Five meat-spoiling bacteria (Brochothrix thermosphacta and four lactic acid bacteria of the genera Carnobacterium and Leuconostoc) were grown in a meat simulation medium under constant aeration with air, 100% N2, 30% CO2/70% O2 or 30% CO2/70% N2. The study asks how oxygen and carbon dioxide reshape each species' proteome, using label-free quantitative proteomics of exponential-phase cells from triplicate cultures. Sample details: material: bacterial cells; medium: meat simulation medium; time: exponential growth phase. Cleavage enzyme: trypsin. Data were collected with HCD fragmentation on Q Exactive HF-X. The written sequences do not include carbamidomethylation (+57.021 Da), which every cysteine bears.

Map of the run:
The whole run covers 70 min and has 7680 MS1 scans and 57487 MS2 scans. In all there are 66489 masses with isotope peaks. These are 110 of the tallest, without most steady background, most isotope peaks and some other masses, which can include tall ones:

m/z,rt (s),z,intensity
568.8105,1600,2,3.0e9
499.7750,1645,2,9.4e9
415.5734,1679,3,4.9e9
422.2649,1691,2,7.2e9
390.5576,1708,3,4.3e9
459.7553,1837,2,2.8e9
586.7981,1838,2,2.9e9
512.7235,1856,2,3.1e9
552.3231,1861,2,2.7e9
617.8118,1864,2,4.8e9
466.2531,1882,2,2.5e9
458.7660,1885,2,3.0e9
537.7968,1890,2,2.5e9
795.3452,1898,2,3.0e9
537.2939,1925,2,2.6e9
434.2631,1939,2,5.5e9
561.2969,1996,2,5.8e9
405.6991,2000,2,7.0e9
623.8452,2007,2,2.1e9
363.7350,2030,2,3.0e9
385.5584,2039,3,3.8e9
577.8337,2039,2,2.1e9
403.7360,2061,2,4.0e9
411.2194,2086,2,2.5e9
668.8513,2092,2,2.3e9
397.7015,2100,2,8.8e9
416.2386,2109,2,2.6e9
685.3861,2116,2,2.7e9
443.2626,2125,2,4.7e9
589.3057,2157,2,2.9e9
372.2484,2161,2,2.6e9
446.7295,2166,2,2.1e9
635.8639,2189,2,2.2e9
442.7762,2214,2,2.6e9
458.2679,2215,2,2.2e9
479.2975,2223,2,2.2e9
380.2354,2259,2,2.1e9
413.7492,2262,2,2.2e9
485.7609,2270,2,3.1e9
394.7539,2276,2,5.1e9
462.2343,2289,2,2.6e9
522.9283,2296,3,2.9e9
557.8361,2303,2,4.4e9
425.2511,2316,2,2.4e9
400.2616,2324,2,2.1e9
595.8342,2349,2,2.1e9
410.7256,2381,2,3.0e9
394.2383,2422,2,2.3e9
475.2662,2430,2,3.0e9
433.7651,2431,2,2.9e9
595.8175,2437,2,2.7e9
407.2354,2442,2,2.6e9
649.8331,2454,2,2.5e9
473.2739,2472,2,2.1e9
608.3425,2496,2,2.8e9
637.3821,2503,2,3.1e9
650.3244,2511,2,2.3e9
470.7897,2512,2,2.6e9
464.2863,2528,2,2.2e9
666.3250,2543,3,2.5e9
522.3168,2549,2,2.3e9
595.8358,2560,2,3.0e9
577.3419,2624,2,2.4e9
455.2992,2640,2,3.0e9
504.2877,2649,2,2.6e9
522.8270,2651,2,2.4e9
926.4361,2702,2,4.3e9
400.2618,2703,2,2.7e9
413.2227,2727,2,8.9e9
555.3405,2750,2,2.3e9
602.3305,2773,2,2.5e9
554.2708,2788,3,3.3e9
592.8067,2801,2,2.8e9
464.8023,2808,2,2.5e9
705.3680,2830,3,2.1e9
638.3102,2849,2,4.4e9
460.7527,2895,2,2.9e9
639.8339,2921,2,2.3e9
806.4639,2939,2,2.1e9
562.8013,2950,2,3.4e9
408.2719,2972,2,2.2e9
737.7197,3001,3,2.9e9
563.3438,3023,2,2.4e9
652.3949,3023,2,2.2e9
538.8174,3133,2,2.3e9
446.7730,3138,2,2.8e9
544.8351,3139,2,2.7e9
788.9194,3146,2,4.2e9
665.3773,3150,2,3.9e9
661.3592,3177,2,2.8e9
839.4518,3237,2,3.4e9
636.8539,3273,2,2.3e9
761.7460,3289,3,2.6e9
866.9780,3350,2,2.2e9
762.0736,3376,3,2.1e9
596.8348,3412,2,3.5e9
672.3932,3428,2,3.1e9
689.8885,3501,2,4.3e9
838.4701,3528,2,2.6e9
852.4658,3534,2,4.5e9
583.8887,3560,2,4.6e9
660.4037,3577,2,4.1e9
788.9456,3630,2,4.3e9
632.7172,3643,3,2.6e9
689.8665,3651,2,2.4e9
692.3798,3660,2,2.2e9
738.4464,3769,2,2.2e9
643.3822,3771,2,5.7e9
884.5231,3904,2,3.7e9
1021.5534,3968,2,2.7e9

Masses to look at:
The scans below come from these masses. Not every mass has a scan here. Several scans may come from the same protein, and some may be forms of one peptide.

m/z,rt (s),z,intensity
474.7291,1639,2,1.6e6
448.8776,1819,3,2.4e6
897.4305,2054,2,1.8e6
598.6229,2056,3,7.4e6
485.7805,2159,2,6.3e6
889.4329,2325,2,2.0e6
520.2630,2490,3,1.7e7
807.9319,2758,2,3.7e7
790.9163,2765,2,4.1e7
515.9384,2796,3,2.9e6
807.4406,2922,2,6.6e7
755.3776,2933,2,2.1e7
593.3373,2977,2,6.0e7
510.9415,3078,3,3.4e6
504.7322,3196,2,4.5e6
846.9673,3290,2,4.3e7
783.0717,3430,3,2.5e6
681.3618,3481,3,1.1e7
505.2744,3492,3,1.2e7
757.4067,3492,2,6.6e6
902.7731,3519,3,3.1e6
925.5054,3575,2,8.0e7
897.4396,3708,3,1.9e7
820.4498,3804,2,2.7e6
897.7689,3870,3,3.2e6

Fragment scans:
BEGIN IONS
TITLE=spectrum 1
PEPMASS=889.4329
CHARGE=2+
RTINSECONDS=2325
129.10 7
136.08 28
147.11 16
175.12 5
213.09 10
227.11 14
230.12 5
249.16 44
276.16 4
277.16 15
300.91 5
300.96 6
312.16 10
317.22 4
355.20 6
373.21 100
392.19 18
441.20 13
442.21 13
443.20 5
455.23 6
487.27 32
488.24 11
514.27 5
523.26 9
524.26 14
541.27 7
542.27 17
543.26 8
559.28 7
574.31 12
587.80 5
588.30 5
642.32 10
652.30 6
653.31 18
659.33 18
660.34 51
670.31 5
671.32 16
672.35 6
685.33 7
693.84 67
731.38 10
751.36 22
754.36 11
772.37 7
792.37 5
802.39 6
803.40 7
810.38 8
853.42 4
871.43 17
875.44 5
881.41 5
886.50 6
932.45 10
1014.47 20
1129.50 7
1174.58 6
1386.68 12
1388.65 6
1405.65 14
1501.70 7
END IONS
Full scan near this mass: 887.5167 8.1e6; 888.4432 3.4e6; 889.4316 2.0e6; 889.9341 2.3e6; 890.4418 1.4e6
Annotated peaks: y1 +K at 147.11, y2 +E at 276.16, y3 +P at 373.21, y4 +D at 488.24, y5 +A at 559.28, y7 +ML at 803.40, y8 +E at 932.45, y10 +NK at 1174.58, y10^2 at 587.80, y12 +PD at 1386.68, y12^2 at 693.84, y13 +D at 1501.70, y13^2 at 751.36, b2 +YI at 277.16, b3 +D at 392.19, b12 at 1405.65, y1-H2O at 129.10, y3-H2O at 355.20, y5-H2O at 541.27, y12-NH3^2 at 685.33, a2 at 249.16, internal DP at 213.09, internal PE at 227.11, internal IDPD at 441.20, internal PDNK at 455.23, immonium Y at 136.08, y10^2+i at 588.30
Candidate sequences:
* YIDPDNKEMLADPEK | 0.99
Source protein: Leucine--tRNA ligase (leuS, A0A1D2L472)

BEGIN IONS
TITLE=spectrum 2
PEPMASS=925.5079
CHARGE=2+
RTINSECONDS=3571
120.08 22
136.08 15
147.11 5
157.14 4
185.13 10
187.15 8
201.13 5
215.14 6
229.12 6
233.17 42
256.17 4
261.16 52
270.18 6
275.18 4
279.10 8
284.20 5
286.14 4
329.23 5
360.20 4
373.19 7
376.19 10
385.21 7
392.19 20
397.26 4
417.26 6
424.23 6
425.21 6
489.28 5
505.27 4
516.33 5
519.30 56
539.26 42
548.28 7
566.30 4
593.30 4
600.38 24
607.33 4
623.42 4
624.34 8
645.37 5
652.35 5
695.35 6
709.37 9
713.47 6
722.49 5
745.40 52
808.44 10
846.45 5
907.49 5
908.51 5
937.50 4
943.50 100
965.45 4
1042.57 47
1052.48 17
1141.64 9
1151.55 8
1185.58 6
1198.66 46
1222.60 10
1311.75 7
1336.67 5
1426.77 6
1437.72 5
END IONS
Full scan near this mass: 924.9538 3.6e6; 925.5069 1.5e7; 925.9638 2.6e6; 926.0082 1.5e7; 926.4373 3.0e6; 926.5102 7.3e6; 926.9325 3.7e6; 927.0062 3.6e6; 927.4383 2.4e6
Annotated peaks: y1 +K at 147.11, y2 +Q at 275.18, y4 +PF at 519.30, y6 +PE at 745.40, y7 +T at 846.45, y8 +P at 943.50, y9 +V at 1042.57, y10 +V at 1141.64, y11 +G at 1198.66, y12 +I at 1311.75, y13 +D at 1426.77, b2 +FL at 261.16, b3 +Y at 424.23, b4 +D at 539.26, b5 +I at 652.35, b6 +G at 709.37, b7 +V at 808.44, a2 at 233.17, a5 at 624.34, internal DI-CO at 201.13, internal DI at 229.12, internal GVV at 256.17, internal IGV at 270.18, internal YD at 279.10, internal DIG at 286.14, internal PFQ at 373.19, internal DIGV at 385.21, internal LYD at 392.19, internal LYDI at 505.27, immonium F at 120.08, immonium Y at 136.08
Candidate sequences:
* FLYDIGVVPTPEPFQK | 0.99
Source protein: Leucine--tRNA ligase (leuS, A0A1D2L472)

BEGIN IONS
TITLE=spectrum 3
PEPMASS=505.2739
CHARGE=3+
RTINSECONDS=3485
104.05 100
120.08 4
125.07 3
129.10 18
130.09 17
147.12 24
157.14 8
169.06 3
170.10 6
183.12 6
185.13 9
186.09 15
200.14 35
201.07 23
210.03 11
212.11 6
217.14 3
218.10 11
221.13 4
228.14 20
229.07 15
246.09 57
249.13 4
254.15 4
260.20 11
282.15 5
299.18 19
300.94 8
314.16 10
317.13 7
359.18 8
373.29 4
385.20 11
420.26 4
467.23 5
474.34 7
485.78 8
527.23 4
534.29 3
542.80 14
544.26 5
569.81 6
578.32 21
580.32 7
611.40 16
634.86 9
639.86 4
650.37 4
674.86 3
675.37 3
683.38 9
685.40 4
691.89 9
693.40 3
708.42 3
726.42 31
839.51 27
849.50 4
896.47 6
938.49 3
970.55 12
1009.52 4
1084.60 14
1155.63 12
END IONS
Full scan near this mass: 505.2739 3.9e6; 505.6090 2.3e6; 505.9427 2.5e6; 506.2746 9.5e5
Annotated peaks: y1 +K at 147.12, y2 +L at 260.20, y3 +L at 373.29, y4 +T at 474.34, y5 +H at 611.40, y6 +D at 726.42, y7 +I at 839.51, y7^2 at 420.26, y8 +M at 970.55, y8^2 at 485.78, y9 +N at 1084.60, y9^2 at 542.80, y10 +A at 1155.63, y10^2 at 578.32, y11^2 +L at 634.86, y12^2 +N at 691.89, b2 +MN at 246.09, b3 +L at 359.18, b5 +AN at 544.26, y1-H2O at 129.10, y1-NH3 at 130.09, y6-H2O at 708.42, y9-NH3^2 at 534.29, y10-NH3^2 at 569.81, y12-NH3^2 at 683.38, b2-NH3 at 229.07, b5-NH3 at 527.23, a2 at 218.10, internal LA-CO at 157.14, internal LA at 185.13, internal AN at 186.09, internal NL-CO at 200.14, internal NL at 228.14, internal NLA at 299.18, internal ANM at 317.13, internal IDHT at 467.23, immonium M at 104.05
Candidate sequences:
* MNLANMIDHTLLK | 0.99
Source protein: Deoxyribose-phosphate aldolase (deoC, A0A1D2K9D2)

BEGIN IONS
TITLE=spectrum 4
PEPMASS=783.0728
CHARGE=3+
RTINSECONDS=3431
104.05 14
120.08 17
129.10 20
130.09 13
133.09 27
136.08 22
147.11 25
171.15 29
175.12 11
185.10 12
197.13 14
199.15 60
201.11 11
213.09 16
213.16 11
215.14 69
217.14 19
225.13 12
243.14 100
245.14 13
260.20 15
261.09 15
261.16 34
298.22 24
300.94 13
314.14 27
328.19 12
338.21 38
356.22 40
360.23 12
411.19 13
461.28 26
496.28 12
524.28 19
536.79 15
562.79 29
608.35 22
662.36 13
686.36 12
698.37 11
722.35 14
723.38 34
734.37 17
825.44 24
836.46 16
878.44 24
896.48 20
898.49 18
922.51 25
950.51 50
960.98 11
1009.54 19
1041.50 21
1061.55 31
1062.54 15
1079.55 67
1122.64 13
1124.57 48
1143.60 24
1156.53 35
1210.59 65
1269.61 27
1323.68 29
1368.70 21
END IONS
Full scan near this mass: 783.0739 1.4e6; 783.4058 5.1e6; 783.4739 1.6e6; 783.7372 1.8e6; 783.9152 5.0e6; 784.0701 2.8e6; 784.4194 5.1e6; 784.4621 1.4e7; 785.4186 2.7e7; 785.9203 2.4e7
Annotated peaks: y1 +K at 147.11, y8 at 922.51, y9 +S at 1009.54, y10 +L at 1122.64, y17^2 at 960.98, b2 +PD at 213.09, b3 +T at 314.14, y1-H2O at 129.10, y1-NH3 at 130.09, y16-H2O^2 at 878.44, a2 at 185.10, immonium F at 120.08, immonium Y at 136.08
Candidate sequences:
* PDTLFGATYCVLSPEHALVEK | 0.85
Source protein: Leucine--tRNA ligase (leuS, A0A1D2L472)

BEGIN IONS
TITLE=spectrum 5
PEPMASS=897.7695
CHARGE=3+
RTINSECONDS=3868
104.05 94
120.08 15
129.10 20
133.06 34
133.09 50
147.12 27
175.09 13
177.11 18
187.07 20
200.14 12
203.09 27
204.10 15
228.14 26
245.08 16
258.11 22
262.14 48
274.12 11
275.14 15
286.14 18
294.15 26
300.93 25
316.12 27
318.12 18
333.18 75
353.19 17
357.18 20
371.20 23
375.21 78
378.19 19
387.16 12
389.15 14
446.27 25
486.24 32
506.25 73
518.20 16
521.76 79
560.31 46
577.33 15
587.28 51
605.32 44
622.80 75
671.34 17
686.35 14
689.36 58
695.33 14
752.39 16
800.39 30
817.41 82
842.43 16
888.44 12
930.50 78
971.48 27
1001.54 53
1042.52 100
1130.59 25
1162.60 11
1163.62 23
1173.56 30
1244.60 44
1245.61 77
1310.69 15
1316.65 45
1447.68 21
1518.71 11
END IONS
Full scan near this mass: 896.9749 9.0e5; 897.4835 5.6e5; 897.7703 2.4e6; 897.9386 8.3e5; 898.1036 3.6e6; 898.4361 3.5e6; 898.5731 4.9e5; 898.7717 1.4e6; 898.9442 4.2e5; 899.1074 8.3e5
Annotated peaks: y1 +K at 147.12, y2 +D at 262.14, y3 +A at 333.18, y4 +I at 446.27, y5 +N at 560.31, y6 +E at 689.36, y7 +Q at 817.41, y8 +I at 930.50, y9 +A at 1001.54, y10 +E at 1130.59, y11 +D at 1245.61, y12 +A at 1316.65, y13 +M at 1447.68, b3 +N(+0.98)GL at 286.14, b4 +A at 357.18, b8 at 842.43, b9 +E at 971.48, b9^2 at 486.24, b10 +A at 1042.52, b10^2 at 521.76, b11 +M at 1173.56, b11^2 at 587.28, b12 +A at 1244.60, b12^2 at 622.80, y1-H2O at 129.10, y6-H2O at 671.34, y7-NH3 at 800.39, internal AM-CO at 175.09, internal AD at 187.07, internal AK at 200.14, internal AM at 203.09, internal NI at 228.14, internal DE at 245.08, internal QE at 258.11, internal AMA at 274.12, internal ADE at 316.12, internal MAD at 318.12, internal IQE-H2O at 353.19, internal IQE at 371.20, internal ADEA at 387.16, internal AMAD at 389.15, immonium M at 104.05
Candidate sequences:
* N(+0.98)GLAKDELEAMAMADEAIQENIADK | 0.95
Source protein: Leucine--tRNA ligase (leuS, A0A1D2L472)

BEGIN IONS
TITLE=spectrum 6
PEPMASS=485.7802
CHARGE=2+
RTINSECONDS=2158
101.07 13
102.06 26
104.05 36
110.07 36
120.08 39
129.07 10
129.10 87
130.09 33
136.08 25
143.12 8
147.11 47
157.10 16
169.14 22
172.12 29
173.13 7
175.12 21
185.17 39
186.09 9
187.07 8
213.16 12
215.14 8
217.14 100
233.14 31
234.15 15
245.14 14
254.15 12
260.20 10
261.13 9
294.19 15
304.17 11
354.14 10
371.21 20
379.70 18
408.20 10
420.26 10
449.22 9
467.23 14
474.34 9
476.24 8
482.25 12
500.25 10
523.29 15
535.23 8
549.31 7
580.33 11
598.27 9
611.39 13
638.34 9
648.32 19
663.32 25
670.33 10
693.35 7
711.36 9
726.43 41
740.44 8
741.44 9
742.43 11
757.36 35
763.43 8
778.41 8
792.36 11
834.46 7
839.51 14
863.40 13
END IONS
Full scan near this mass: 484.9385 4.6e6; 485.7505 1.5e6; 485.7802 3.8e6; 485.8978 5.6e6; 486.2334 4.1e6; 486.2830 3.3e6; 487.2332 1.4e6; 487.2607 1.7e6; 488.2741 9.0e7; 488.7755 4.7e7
Relative to scan 3, the neutral mass is about 543.25 Da lighter. The peaks in common include that scan's y1, y2, y4, y5, y6, y7 and y7^2.
Annotated peaks: y1 +K at 147.11, y2 +L at 260.20, y4 +TL at 474.34, y5 +H at 611.39, y6 +D at 726.43, y7 +I at 839.51, y7^2 at 420.26, b2 +MI at 245.14, b5 +DHT at 598.27, b6 +L at 711.36, y1-H2O at 129.10, y1-NH3 at 130.09, b6-H2O at 693.35, a2 at 217.14, internal DHT at 354.14, internal IDHT at 467.23, immonium M at 104.05, immonium H at 110.07
Candidate sequences:
* MIDHTLLK | 0.99
Source protein: Deoxyribose-phosphate aldolase (deoC, A0A1D2K9D2)

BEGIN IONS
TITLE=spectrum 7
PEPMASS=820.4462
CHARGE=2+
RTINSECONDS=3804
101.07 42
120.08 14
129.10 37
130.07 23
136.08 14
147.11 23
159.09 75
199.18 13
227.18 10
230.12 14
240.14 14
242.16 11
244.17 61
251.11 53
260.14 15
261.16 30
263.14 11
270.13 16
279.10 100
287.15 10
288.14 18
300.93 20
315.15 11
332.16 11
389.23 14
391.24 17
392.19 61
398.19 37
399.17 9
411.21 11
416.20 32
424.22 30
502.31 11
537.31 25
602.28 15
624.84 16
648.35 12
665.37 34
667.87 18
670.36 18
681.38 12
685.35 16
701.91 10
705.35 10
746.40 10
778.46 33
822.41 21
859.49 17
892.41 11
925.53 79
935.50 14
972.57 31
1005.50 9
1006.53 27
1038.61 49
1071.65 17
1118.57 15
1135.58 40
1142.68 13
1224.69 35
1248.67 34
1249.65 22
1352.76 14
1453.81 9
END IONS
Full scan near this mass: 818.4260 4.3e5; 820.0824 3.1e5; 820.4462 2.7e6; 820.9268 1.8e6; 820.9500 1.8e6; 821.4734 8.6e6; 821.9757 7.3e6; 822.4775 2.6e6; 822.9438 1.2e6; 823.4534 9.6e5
Annotated peaks: y1 +K at 147.11, y2 +N at 261.16, y3 +Y at 424.22, y4 +L at 537.31, y5 +Q at 665.37, y6 +I at 778.46, y7 +F at 925.53, y8 +I at 1038.61, y9 +W at 1224.69, y10 +Q at 1352.76, y11 +T at 1453.81, b2 +WT at 288.14, b3 +Q at 416.20, b4 +W at 602.28, y1-H2O at 129.10, y5-NH3 at 648.35, b2-H2O at 270.13, b3-H2O at 398.19, b3-NH3 at 399.17, a2 at 260.14, internal FIQ at 389.23, internal IFIQ at 502.31, immonium Q at 101.07, immonium F at 120.08, immonium Y at 136.08, immonium W at 159.09
Candidate sequences:
* WTQWIFIQLYNK | 0.99
Source protein: Leucine--tRNA ligase (leuS, A0A1D2L472)
Further peaks fit a co-eluting peptide: DYIIEAIHYMFPK (2+), giving y2 at 244.17, b2 at 279.10, y3 at 391.24, b3 at 392.19, y5 at 685.35, y6 at 822.41, y7 at 935.50, y8 at 1006.53, b9 at 1118.57, y9 at 1135.58, y10 at 1248.67

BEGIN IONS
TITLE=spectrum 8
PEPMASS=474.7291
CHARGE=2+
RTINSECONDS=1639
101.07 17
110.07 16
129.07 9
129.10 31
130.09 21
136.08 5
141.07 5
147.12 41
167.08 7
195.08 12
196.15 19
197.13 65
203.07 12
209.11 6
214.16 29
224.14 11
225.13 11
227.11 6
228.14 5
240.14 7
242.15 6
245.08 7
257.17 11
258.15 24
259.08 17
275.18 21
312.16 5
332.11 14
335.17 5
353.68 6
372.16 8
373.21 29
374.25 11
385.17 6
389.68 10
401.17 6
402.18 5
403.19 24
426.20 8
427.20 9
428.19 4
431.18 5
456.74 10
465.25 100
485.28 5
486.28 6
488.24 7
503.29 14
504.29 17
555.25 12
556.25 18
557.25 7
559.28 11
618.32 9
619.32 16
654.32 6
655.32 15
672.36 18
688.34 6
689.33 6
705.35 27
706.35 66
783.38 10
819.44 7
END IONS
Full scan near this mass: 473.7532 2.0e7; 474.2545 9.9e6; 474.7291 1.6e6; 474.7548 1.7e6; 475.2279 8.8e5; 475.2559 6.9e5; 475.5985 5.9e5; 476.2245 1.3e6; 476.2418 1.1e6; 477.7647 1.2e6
Against scan 1, this peptide measures about 829.41 Da lighter. Shared peaks include scan 1's y1, y3, y4 and y5.
Annotated peaks: y1 +K at 147.12, y3 +PE at 373.21, y4 +D at 488.24, y5 +A at 559.28, y6 +L at 672.36, y1-H2O at 129.10, y1-NH3 at 130.09, y2-H2O at 258.15, b2-H2O at 259.08, b3-H2O at 372.16
Candidate sequences:
* EM(+15.99)LADPEK | 0.99
Source protein: Leucine--tRNA ligase (leuS, A0A1D2L472)
Further peaks fit a co-eluting peptide: QLSDEVQK (2+), giving b2 at 242.15, y2 at 275.18, y3 at 374.25, y4 at 503.29, y5 at 618.32, y6 at 705.35

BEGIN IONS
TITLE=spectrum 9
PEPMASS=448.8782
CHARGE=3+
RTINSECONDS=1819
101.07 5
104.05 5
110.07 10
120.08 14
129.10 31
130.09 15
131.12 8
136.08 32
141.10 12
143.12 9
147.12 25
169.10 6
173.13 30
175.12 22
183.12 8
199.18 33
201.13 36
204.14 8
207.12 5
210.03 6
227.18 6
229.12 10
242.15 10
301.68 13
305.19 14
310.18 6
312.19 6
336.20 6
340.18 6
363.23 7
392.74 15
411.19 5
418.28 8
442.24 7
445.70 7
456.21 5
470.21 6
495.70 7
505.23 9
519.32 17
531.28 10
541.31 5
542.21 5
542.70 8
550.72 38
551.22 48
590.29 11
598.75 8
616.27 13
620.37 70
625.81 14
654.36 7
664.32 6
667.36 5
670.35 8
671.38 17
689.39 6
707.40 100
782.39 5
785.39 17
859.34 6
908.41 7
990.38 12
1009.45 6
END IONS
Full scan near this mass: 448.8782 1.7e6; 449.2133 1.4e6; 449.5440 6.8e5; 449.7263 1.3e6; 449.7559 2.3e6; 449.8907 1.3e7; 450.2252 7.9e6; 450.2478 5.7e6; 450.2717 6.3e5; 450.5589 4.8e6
Annotated peaks: y1 +K at 147.12, y2 +Y at 310.18, b2 +EV at 229.12, y1-NH3 at 130.09, y3-NH3 at 456.21, a2 at 201.13, immonium Y at 136.08
Candidate sequences:
* EVNTTDPDYYK | 0.85
Source protein: Leucine--tRNA ligase (leuS, A0A1D2L472)

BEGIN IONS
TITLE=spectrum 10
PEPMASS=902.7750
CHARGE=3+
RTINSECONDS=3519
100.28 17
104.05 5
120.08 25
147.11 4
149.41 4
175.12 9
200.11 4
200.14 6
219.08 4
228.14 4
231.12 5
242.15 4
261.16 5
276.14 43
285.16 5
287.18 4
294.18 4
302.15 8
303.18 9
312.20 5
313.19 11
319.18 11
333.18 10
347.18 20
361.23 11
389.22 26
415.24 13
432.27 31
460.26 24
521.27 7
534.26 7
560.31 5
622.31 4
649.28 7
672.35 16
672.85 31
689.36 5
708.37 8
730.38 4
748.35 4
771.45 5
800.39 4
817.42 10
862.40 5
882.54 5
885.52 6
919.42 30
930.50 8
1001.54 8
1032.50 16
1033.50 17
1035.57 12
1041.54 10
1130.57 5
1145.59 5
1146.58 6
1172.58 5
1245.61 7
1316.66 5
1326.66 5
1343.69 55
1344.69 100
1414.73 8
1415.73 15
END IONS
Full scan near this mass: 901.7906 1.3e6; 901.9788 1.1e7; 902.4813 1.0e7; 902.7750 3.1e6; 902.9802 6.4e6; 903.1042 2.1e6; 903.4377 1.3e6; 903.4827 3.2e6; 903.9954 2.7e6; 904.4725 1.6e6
Relative to scan 5, this peptide measures about 15.02 Da heavier. The peaks in common include scan 5's y5, y6, y7, y8, y9, y10, y11 and y12.
Annotated peaks: y1 +K at 147.11, y3 +AD at 333.18, y5 +NI at 560.31, y6 +E at 689.36, y7 +Q at 817.42, y8 +I at 930.50, y9 +A at 1001.54, y10 +E at 1130.57, y11 +D at 1245.61, y12 +A at 1316.66, b3 +NGL at 285.16, b10 at 1041.54, b10^2 at 521.27, b11 +M at 1172.58, b12^2 +A at 622.31, y7-NH3 at 800.39, b13-CH4SO at 1326.66, immonium M at 104.05
Candidate sequences:
* NGLAKDELEAMAM(+15.99)ADEAIQENIADK | 0.90
Source protein: Leucine--tRNA ligase (leuS, A0A1D2L472)

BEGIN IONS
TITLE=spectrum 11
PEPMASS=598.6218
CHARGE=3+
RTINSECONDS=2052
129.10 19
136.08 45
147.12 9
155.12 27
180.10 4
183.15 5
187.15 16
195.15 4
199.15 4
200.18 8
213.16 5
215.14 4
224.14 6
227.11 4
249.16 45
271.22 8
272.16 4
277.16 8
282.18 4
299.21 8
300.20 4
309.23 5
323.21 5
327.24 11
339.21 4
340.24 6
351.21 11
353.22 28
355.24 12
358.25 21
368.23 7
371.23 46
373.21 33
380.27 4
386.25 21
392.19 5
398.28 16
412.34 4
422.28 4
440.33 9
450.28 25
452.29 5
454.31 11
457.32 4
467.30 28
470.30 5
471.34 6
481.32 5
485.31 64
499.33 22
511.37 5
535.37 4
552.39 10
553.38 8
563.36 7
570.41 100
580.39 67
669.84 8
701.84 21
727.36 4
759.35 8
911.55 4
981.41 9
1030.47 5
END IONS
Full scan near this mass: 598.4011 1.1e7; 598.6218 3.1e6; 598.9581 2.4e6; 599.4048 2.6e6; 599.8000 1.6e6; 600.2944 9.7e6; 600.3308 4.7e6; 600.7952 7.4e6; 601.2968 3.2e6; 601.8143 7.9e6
Compared with scan 1, the neutral mass is about 15.99 Da heavier. Recurring here: scan 1's b2, b3, y1 and y3. Shifted by that mass, divided by the ion's charge: scan 1's y12^2 to 701.84, y13^2 to 759.35.
Annotated peaks: y1 +K at 147.12, y3 +PE at 373.21, y12^2 at 701.84, y13^2 +D at 759.35, b2 +YI at 277.16, b3 +D at 392.19, y1-H2O at 129.10, y12-CH4SO^2 at 669.84, y13-CH4SO^2 at 727.36, a2 at 249.16, immonium Y at 136.08
Candidate sequences:
* YIDPDNKEM(+15.99)LADPEK | 0.90
Source protein: Leucine--tRNA ligase (leuS, A0A1D2L472)

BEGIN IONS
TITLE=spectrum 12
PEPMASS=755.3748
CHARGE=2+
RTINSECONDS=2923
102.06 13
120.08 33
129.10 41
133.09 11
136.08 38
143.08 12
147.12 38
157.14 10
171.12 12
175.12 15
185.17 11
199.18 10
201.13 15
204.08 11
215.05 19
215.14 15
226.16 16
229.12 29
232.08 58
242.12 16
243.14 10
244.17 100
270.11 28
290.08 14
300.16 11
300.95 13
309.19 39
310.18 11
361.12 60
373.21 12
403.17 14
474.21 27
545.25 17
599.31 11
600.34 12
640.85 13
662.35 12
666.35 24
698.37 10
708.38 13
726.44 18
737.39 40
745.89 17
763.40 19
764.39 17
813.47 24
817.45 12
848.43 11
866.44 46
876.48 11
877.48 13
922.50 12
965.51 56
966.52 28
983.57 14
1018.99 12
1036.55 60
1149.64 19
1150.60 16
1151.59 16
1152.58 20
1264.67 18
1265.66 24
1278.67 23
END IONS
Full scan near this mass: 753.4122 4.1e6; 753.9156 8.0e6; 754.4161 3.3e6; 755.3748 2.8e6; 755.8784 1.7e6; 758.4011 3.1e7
Annotated peaks: y1 +K at 147.12, y6 at 666.35, y7 +A at 737.39, y8 +E at 866.44, y9 +V at 965.51, y10 +A at 1036.55, y11 +L at 1149.64, y12 +E at 1278.67, b2 +AC at 232.08, b3 +E at 361.12, b4 +L at 474.21, b5 +A at 545.25, y1-H2O at 129.10, y8-H2O at 848.43, a2 at 204.08, internal AVE at 300.16, internal CEL at 403.17, immonium E at 102.06, immonium F at 120.08
Candidate sequences:
* ACELAVEAGTDFVK | 0.99
Source protein: Deoxyribose-phosphate aldolase (deoC, A0A1D2K9D2)

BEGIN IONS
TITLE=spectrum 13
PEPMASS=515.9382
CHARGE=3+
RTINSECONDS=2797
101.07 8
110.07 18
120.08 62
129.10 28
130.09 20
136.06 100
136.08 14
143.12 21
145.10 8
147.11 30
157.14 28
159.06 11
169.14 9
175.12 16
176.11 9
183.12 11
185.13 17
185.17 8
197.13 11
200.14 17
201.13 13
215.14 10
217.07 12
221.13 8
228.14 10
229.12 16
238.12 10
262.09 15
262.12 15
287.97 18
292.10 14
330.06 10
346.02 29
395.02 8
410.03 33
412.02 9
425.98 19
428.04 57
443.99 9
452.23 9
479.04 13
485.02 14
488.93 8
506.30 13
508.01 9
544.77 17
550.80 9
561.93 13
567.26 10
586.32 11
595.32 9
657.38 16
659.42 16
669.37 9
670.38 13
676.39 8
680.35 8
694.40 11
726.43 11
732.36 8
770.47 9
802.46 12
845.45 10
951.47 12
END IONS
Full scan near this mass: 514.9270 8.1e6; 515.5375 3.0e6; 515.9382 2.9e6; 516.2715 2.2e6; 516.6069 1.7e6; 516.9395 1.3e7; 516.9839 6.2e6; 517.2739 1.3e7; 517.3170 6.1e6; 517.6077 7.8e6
Annotated peaks: y1 +K at 147.11, y6 at 726.43, y9^2 +NM(+15.99)I at 550.80, y10^2 +A at 586.32, b2 +M(+15.99)N at 262.09, y1-H2O at 129.10, y1-NH3 at 130.09, immonium H at 110.07
Candidate sequences:
* M(+15.99)NLANM(+15.99)IDHTLLK | 0.90
Source protein: Deoxyribose-phosphate aldolase (deoC, A0A1D2K9D2)

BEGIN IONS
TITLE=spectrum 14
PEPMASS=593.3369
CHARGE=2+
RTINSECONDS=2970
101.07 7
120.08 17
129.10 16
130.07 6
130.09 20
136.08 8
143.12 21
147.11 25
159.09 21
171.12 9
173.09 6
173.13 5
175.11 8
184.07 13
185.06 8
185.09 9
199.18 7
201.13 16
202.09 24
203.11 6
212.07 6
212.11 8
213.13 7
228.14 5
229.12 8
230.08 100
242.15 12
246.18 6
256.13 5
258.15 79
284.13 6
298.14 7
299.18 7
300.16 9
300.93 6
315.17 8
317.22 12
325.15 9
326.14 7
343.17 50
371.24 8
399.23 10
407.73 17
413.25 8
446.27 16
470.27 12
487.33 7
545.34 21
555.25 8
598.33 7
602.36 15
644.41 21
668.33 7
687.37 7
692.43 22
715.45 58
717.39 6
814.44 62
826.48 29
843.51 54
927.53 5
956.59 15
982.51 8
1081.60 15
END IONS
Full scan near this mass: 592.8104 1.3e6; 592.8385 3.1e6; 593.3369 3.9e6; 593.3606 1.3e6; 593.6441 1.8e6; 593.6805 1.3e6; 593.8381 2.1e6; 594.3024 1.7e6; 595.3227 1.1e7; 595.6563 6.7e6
Annotated peaks: y1 +K at 147.11, y2 +V at 246.18, y3 +A at 317.22, y4 +E at 446.27, y5 +V at 545.34, y6 +V at 644.41, y7 +A at 715.45, y8 +Q at 843.51, y9 +I at 956.59, b2 +ND at 230.08, b3 +I at 343.17, y1-H2O at 129.10, y1-NH3 at 130.09, y8-NH3 at 826.48, y8-H2O^2 at 413.25, b2-H2O at 212.07, b3-H2O at 325.15, b3-NH3 at 326.14, a2 at 202.09, a3 at 315.17, internal AV-CO at 143.12, internal AV at 171.12, internal DI-CO at 201.13, internal DI at 229.12, internal IQ at 242.15, internal QAV at 299.18, internal VEA at 300.16, internal AVVE at 399.23, immonium Q at 101.07
Candidate sequences:
* NDIQAVVEAVK | 0.99
Source protein: Deoxyribose-phosphate aldolase (deoC, A0A1D2K9D2)

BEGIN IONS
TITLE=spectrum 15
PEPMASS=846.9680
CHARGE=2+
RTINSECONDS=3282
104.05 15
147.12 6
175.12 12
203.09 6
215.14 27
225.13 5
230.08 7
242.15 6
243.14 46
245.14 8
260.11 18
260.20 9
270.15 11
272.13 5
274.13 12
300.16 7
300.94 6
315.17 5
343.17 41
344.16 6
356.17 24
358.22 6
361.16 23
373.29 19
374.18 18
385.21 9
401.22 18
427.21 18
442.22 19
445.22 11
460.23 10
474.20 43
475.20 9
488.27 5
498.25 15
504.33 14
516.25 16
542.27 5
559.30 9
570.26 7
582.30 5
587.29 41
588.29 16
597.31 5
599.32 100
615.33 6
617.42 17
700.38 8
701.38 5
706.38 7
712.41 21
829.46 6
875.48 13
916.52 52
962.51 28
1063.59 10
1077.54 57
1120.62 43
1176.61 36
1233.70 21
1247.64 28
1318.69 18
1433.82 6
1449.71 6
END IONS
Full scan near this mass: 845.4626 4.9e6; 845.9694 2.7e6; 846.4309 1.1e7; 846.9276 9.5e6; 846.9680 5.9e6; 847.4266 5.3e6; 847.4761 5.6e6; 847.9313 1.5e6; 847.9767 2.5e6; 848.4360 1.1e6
Annotated peaks: y1 +K at 147.12, y8 at 706.38, y10 +PL at 916.52, y11 +F at 1063.59, y12 +G at 1120.62, y13 +I at 1233.70, y15 +TV at 1433.82, b2 +VC at 260.11, b3 +T at 361.16, b4 +V at 460.23, b4-H2O at 442.22, internal LGA at 242.15
Candidate sequences:
* VCTVIGFPLGASTTAAK | 0.99
Source protein: Deoxyribose-phosphate aldolase (deoC, A0A1D2K9D2)

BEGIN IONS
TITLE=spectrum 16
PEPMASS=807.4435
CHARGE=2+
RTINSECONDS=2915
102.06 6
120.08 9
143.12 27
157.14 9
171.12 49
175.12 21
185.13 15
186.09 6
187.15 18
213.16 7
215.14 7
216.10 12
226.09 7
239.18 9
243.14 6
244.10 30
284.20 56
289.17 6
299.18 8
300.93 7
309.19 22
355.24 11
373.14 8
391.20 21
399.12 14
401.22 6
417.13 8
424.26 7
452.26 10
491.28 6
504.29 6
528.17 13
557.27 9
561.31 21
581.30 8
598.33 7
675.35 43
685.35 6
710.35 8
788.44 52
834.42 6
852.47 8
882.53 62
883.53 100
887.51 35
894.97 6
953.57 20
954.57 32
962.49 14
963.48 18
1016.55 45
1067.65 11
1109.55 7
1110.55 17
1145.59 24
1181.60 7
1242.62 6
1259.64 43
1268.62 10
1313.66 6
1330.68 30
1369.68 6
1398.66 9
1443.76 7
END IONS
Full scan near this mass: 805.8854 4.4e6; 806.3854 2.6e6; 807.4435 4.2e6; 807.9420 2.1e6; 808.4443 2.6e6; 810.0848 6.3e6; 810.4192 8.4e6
Annotated peaks: y1 +R at 175.12, y3 +SE at 391.20, y4 +L at 504.29, y5 +G at 561.31, y6 +N at 675.35, y7 +I at 788.44, y8 +V at 887.51, y9 +E at 1016.55, y10 +E at 1145.59, y11 +N at 1259.64, y12 +A at 1330.68, y13 +L at 1443.76, b2 +AV at 171.12, b3 +L at 284.20, b4 +A at 355.24, b6 +NE at 598.33, y11-NH3 at 1242.62, y12-NH3 at 1313.66, b5-NH3 at 452.26, b6-NH3 at 581.30, b7-NH3 at 710.35, a2 at 143.12, internal LA-CO at 157.14, internal LA at 185.13, internal AN at 186.09, internal VL at 213.16, internal NE-CO at 216.10, internal NE-H2O at 226.09, internal NE at 244.10, internal LAN at 299.18, internal NEE at 373.14, immonium E at 102.06
Candidate sequences:
* AVLANEEVINGLSER | 0.99
Source protein: Leucine--tRNA ligase (leuS, A0A1D2L472)

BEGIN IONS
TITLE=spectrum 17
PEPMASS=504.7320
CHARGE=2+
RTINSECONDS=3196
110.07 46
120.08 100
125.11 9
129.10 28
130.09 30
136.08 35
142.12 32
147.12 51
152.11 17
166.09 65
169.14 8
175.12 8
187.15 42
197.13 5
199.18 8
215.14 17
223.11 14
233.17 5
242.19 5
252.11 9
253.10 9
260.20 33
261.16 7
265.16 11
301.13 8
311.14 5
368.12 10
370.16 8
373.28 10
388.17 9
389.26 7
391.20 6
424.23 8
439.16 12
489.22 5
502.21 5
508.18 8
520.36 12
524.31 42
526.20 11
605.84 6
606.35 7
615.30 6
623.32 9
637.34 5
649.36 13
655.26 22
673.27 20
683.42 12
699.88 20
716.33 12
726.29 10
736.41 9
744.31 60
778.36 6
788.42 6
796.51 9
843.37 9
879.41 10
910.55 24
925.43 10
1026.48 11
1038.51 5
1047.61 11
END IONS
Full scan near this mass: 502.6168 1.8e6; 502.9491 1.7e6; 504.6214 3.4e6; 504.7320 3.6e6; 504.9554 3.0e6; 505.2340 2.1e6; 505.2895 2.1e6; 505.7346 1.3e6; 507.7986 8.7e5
Annotated peaks: y1 +F at 166.09, y2 +V at 265.16, b2 +DH at 253.10, b3 +D at 368.12, b4 +A at 439.16, b5 +S at 526.20, b6 +F at 673.27, b7 +A at 744.31, b8 +V at 843.37, y6-H2O at 623.32, b5-H2O at 508.18, b6-H2O at 655.26, b7-H2O at 726.29, immonium H at 110.07, immonium F at 120.08
Candidate sequences:
* DHDASFAVF | 0.99
Source protein: Leucine--tRNA ligase (leuS, A0A1D2L472)

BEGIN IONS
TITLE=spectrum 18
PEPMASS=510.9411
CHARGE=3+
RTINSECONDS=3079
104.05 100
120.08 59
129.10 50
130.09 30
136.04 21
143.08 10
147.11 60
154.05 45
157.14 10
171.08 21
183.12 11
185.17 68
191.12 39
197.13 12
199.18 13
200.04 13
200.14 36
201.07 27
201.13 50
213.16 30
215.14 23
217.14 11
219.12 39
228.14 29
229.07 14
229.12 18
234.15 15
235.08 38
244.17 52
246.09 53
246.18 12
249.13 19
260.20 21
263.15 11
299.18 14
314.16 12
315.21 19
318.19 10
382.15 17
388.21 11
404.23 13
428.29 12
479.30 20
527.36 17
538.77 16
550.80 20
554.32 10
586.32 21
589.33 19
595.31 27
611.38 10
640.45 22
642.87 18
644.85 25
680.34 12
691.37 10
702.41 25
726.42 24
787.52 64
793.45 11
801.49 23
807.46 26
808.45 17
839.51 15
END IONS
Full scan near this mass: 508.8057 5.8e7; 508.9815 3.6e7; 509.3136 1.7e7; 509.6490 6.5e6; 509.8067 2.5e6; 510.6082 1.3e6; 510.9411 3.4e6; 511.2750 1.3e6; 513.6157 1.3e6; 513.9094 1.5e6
Annotated peaks: y1 +K at 147.11, y2 +L at 260.20, y6 at 726.42, y7 +I at 839.51, y9^2 +NM(+15.99) at 550.80, y10^2 +A at 586.32, y11^2 +L at 642.87, b2 +MN at 246.09, y1-H2O at 129.10, y1-NH3 at 130.09, y10-CH4SO^2 at 554.32, y12-NH3^2 at 691.37, b2-NH3 at 229.07, internal NLA at 299.18, immonium M at 104.05
Candidate sequences:
* MNLANM(+15.99)IDHTLLK via the M+1 peak | 0.99
Source protein: Deoxyribose-phosphate aldolase (deoC, A0A1D2K9D2)

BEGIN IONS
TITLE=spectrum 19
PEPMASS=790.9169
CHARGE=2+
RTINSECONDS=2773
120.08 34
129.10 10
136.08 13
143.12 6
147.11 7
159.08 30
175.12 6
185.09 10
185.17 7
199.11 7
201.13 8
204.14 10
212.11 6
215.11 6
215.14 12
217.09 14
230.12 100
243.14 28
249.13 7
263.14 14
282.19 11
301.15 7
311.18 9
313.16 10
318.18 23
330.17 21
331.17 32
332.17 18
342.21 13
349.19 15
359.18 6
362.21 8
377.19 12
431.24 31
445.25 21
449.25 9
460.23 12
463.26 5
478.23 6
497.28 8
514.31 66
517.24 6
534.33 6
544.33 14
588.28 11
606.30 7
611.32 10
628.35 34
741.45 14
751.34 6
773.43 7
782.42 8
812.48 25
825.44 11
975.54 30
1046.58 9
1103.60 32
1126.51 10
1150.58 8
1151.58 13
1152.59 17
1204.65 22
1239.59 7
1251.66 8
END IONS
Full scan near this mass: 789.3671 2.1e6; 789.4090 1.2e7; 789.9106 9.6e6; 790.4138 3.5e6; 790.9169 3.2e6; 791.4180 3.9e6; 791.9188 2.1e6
Annotated peaks: y1 +K at 147.11, y2 +G at 204.14, y3 +N at 318.18, y5 +PV at 514.31, y6 +N at 628.35, y8 +AI at 812.48, y9 +Y at 975.54, y10 +A at 1046.58, y11 +G at 1103.60, y12 +T at 1204.65, b2 +TG at 159.08, b3 +A at 230.12, b4 +F at 377.19, b5 +T at 478.23, b7 +GA at 606.30, y1-H2O at 129.10, y3-NH3 at 301.15, y5-NH3 at 497.28, y6-NH3 at 611.32, b3-H2O at 212.11, b4-H2O at 359.18, b5-H2O at 460.23, b7-H2O at 588.28, b8-H2O at 751.34, a4 at 349.19, internal FT at 249.13, internal NPV at 311.18, immonium F at 120.08, immonium Y at 136.08
Candidate sequences:
* TGAFTGAYAINPVNGK | 0.99
Source protein: Leucine--tRNA ligase (leuS, A0A1D2L472)

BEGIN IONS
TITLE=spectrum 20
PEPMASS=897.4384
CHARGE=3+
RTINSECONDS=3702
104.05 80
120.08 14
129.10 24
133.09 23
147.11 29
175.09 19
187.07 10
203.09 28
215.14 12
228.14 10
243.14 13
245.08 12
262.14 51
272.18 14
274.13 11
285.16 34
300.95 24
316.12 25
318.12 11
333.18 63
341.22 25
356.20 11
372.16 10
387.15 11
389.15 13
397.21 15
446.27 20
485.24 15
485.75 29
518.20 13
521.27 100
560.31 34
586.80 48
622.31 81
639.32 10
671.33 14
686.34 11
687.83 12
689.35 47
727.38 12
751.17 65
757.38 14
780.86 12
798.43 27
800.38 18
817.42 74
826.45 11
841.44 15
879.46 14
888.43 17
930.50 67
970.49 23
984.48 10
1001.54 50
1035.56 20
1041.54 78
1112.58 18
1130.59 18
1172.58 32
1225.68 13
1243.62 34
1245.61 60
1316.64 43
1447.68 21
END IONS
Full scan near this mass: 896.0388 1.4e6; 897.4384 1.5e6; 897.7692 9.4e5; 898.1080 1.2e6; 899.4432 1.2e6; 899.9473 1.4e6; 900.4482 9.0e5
Compared with scan 5, the neutral mass is about 0.99 Da lighter. Recurring here: that scan's y5, y6, y7, y8, y9, y10, y11 and y12. Shifted by that mass, divided by the ion's charge: scan 5's b4 to 356.20, b9 to 970.49, b9^2 to 485.75, b10 to 1041.54, b10^2 to 521.27.
Annotated peaks: y1 +K at 147.11, y2 +D at 262.14, y3 +A at 333.18, y4 +I at 446.27, y5 +N at 560.31, y6 +E at 689.35, y7 +Q at 817.42, y8 +I at 930.50, y9 +A at 1001.54, y10 +E at 1130.59, y11 +D at 1245.61, y12 +A at 1316.64, b3 +NGL at 285.16, b4 +A at 356.20, b9 at 970.49, b9^2 at 485.75, b10 +A at 1041.54, b10^2 at 521.27, b11 +M at 1172.58, b11^2 at 586.80, b12 +A at 1243.62, b12^2 at 622.31, b13^2 +M at 687.83, b15^2 +AD at 780.86, y1-H2O at 129.10, y7-NH3 at 800.38, y10-H2O at 1112.58, internal AM-CO at 175.09, internal AD at 187.07, internal AM at 203.09, internal EL-CO at 215.14, internal NI at 228.14, internal EL at 243.14, internal DE at 245.08, internal AMA at 274.13, internal ADE at 316.12, internal MAD at 318.12, internal QEN at 372.16, internal ADEA at 387.15, internal AMAD at 389.15, internal IQEN at 485.24, immonium M at 104.05
Candidate sequences:
* NGLAKDELEAMAMADEAIQENIADK | 0.99
Source protein: Leucine--tRNA ligase (leuS, A0A1D2L472)

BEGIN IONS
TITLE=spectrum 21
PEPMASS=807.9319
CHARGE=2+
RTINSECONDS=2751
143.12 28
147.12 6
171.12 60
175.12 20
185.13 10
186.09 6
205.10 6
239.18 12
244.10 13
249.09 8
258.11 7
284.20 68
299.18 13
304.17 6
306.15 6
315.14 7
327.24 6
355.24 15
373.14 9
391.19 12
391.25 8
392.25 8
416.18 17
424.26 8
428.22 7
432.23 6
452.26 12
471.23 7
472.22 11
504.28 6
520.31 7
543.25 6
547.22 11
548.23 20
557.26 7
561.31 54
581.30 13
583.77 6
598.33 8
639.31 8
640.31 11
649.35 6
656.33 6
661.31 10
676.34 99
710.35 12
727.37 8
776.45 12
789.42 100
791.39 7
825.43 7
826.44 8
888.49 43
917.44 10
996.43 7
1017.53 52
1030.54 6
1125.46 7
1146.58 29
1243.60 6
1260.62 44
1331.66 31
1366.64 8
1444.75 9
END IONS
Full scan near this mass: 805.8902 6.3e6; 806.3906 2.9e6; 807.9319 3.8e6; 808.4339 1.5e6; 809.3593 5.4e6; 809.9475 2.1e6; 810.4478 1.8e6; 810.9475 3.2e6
Relative to scan 16, the neutral mass is about 0.98 Da heavier. Recurring here: scan 16's b2, b3, b4, b6, y1, y3, y4 and y5. Moved by the same mass: that scan's y6 to 676.34, y7 to 789.42, y8 to 888.49, y9 to 1017.53, y10 to 1146.58.
Annotated peaks: y1 +R at 175.12, y2 +E at 304.17, y3 +S at 391.19, y4 +L at 504.28, y5 +G at 561.31, y6 +N(+0.98) at 676.34, y7 +I at 789.42, y8 +V at 888.49, y9 +E at 1017.53, y10 +E at 1146.58, y11 +N at 1260.62, y12 +A at 1331.66, y13 +L at 1444.75, b2 +AV at 171.12, b3 +L at 284.20, b4 +A at 355.24, b6 +NE at 598.33, b7 +E at 727.37, b8 +V at 826.44, y11-NH3 at 1243.60, b5-NH3 at 452.26, b6-NH3 at 581.30, b7-NH3 at 710.35, a2 at 143.12, a4 at 327.24, internal LA at 185.13, internal AN at 186.09, internal NE at 244.10, internal LAN at 299.18, internal ANE at 315.14, internal NEE at 373.14, internal LANE at 428.22
Candidate sequences:
* AVLANEEVIN(+0.98)GLSER | 0.99
Source protein: Leucine--tRNA ligase (leuS, A0A1D2L472)

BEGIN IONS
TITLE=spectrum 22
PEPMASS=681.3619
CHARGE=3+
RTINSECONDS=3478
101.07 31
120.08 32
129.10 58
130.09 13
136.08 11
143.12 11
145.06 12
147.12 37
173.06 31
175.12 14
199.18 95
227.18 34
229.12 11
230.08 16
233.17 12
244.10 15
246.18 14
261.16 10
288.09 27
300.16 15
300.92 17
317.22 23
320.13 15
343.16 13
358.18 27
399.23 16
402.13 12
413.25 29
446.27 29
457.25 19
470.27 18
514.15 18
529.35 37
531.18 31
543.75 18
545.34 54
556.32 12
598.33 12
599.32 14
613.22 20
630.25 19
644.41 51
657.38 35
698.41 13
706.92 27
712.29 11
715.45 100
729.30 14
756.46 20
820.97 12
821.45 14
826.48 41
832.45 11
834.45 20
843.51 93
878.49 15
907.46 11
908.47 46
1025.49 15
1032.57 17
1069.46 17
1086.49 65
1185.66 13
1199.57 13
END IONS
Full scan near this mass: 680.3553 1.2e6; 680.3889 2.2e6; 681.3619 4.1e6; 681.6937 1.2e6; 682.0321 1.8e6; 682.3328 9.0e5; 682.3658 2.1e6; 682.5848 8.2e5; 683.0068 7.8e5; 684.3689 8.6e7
Against scan 14, this peptide measures about 856.40 Da heavier. Recurring here: scan 14's y1, y2, y3, y4, y5, y6, y7 and y8. Moved by the same mass: that scan's b2 to 1086.49 (b10 here), b3 to 1199.57 (b11 here).
Annotated peaks: y1 +K at 147.12, y2 +V at 246.18, y3 +A at 317.22, y4 +E at 446.27, y5 +V at 545.34, y6 +V at 644.41, y7 +A at 715.45, y8 +Q at 843.51, y11 +NDI at 1185.66, y12^2 +K at 657.38, y13^2 +V at 706.92, y15^2 +EV at 820.97, b2 +DG at 173.06, b3 +D at 288.09, b4 +N at 402.13, b5 +E at 531.18, b6 +V at 630.25, b10 at 1086.49, b10^2 at 543.75, b11 +I at 1199.57, y1-H2O at 129.10, y1-NH3 at 130.09, y8-NH3 at 826.48, y8-H2O^2 at 413.25, b5-NH3 at 514.15, b6-NH3 at 613.22, b7-NH3 at 712.29, b10-NH3 at 1069.46, a2 at 145.06, internal EV at 229.12, internal DN at 230.08, internal NE at 244.10, internal VEA at 300.16, internal NEV at 343.16, internal KND at 358.18, internal AVVE at 399.23, internal VKND at 457.25, immonium Q at 101.07
Candidate sequences:
* DGDNEVVKNDIQAVVEAVK | 0.99
Source protein: Deoxyribose-phosphate aldolase (deoC, A0A1D2K9D2)

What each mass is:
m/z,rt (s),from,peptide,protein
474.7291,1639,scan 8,EM(+15.99)LADPEK,leuS
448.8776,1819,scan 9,EVNTTDPDYYK,leuS
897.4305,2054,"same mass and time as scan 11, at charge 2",YIDPDNKEM(+15.99)LADPEK,leuS
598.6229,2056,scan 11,YIDPDNKEM(+15.99)LADPEK,leuS
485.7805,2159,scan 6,MIDHTLLK,deoC
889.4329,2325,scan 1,YIDPDNKEMLADPEK,leuS
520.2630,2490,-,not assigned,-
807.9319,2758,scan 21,AVLANEEVIN(+0.98)GLSER,leuS
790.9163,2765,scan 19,TGAFTGAYAINPVNGK,leuS
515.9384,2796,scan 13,M(+15.99)NLANM(+15.99)IDHTLLK,deoC
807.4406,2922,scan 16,AVLANEEVINGLSER,leuS
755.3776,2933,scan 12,ACELAVEAGTDFVK,deoC
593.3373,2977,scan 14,NDIQAVVEAVK,deoC
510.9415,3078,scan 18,MNLANM(+15.99)IDHTLLK via the M+1 peak,deoC
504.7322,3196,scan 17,DHDASFAVF,leuS
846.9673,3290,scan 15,VCTVIGFPLGASTTAAK,deoC
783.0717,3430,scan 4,PDTLFGATYCVLSPEHALVEK,leuS
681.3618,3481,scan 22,DGDNEVVKNDIQAVVEAVK,deoC
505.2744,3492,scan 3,MNLANMIDHTLLK,deoC
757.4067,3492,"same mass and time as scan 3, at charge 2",MNLANMIDHTLLK,deoC
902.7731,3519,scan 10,NGLAKDELEAMAM(+15.99)ADEAIQENIADK,leuS
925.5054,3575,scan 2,FLYDIGVVPTPEPFQK,leuS
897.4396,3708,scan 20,NGLAKDELEAMAMADEAIQENIADK,leuS
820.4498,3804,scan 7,WTQWIFIQLYNK,leuS
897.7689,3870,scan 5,N(+0.98)GLAKDELEAMAMADEAIQENIADK,leuS

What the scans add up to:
- Scans 1, 2, 4, 5, 7, 8, 9, 10, 11, 16, 17, 19, 20 and 21: 10 peptides of Leucine--tRNA ligase (leuS, A0A1D2L472). These scans cover residues 123-145, 163-177, 236-244, 248-268, 301-316, 503-517, 547-562 and 763-787 of its 805 residues.
- Scans 3, 6, 12, 13, 14, 15, 18 and 22: 6 peptides of Deoxyribose-phosphate aldolase (deoC, A0A1D2K9D2). These scans cover residues 1-13, 57-73, 99-117 and 139-152 of its 221 residues.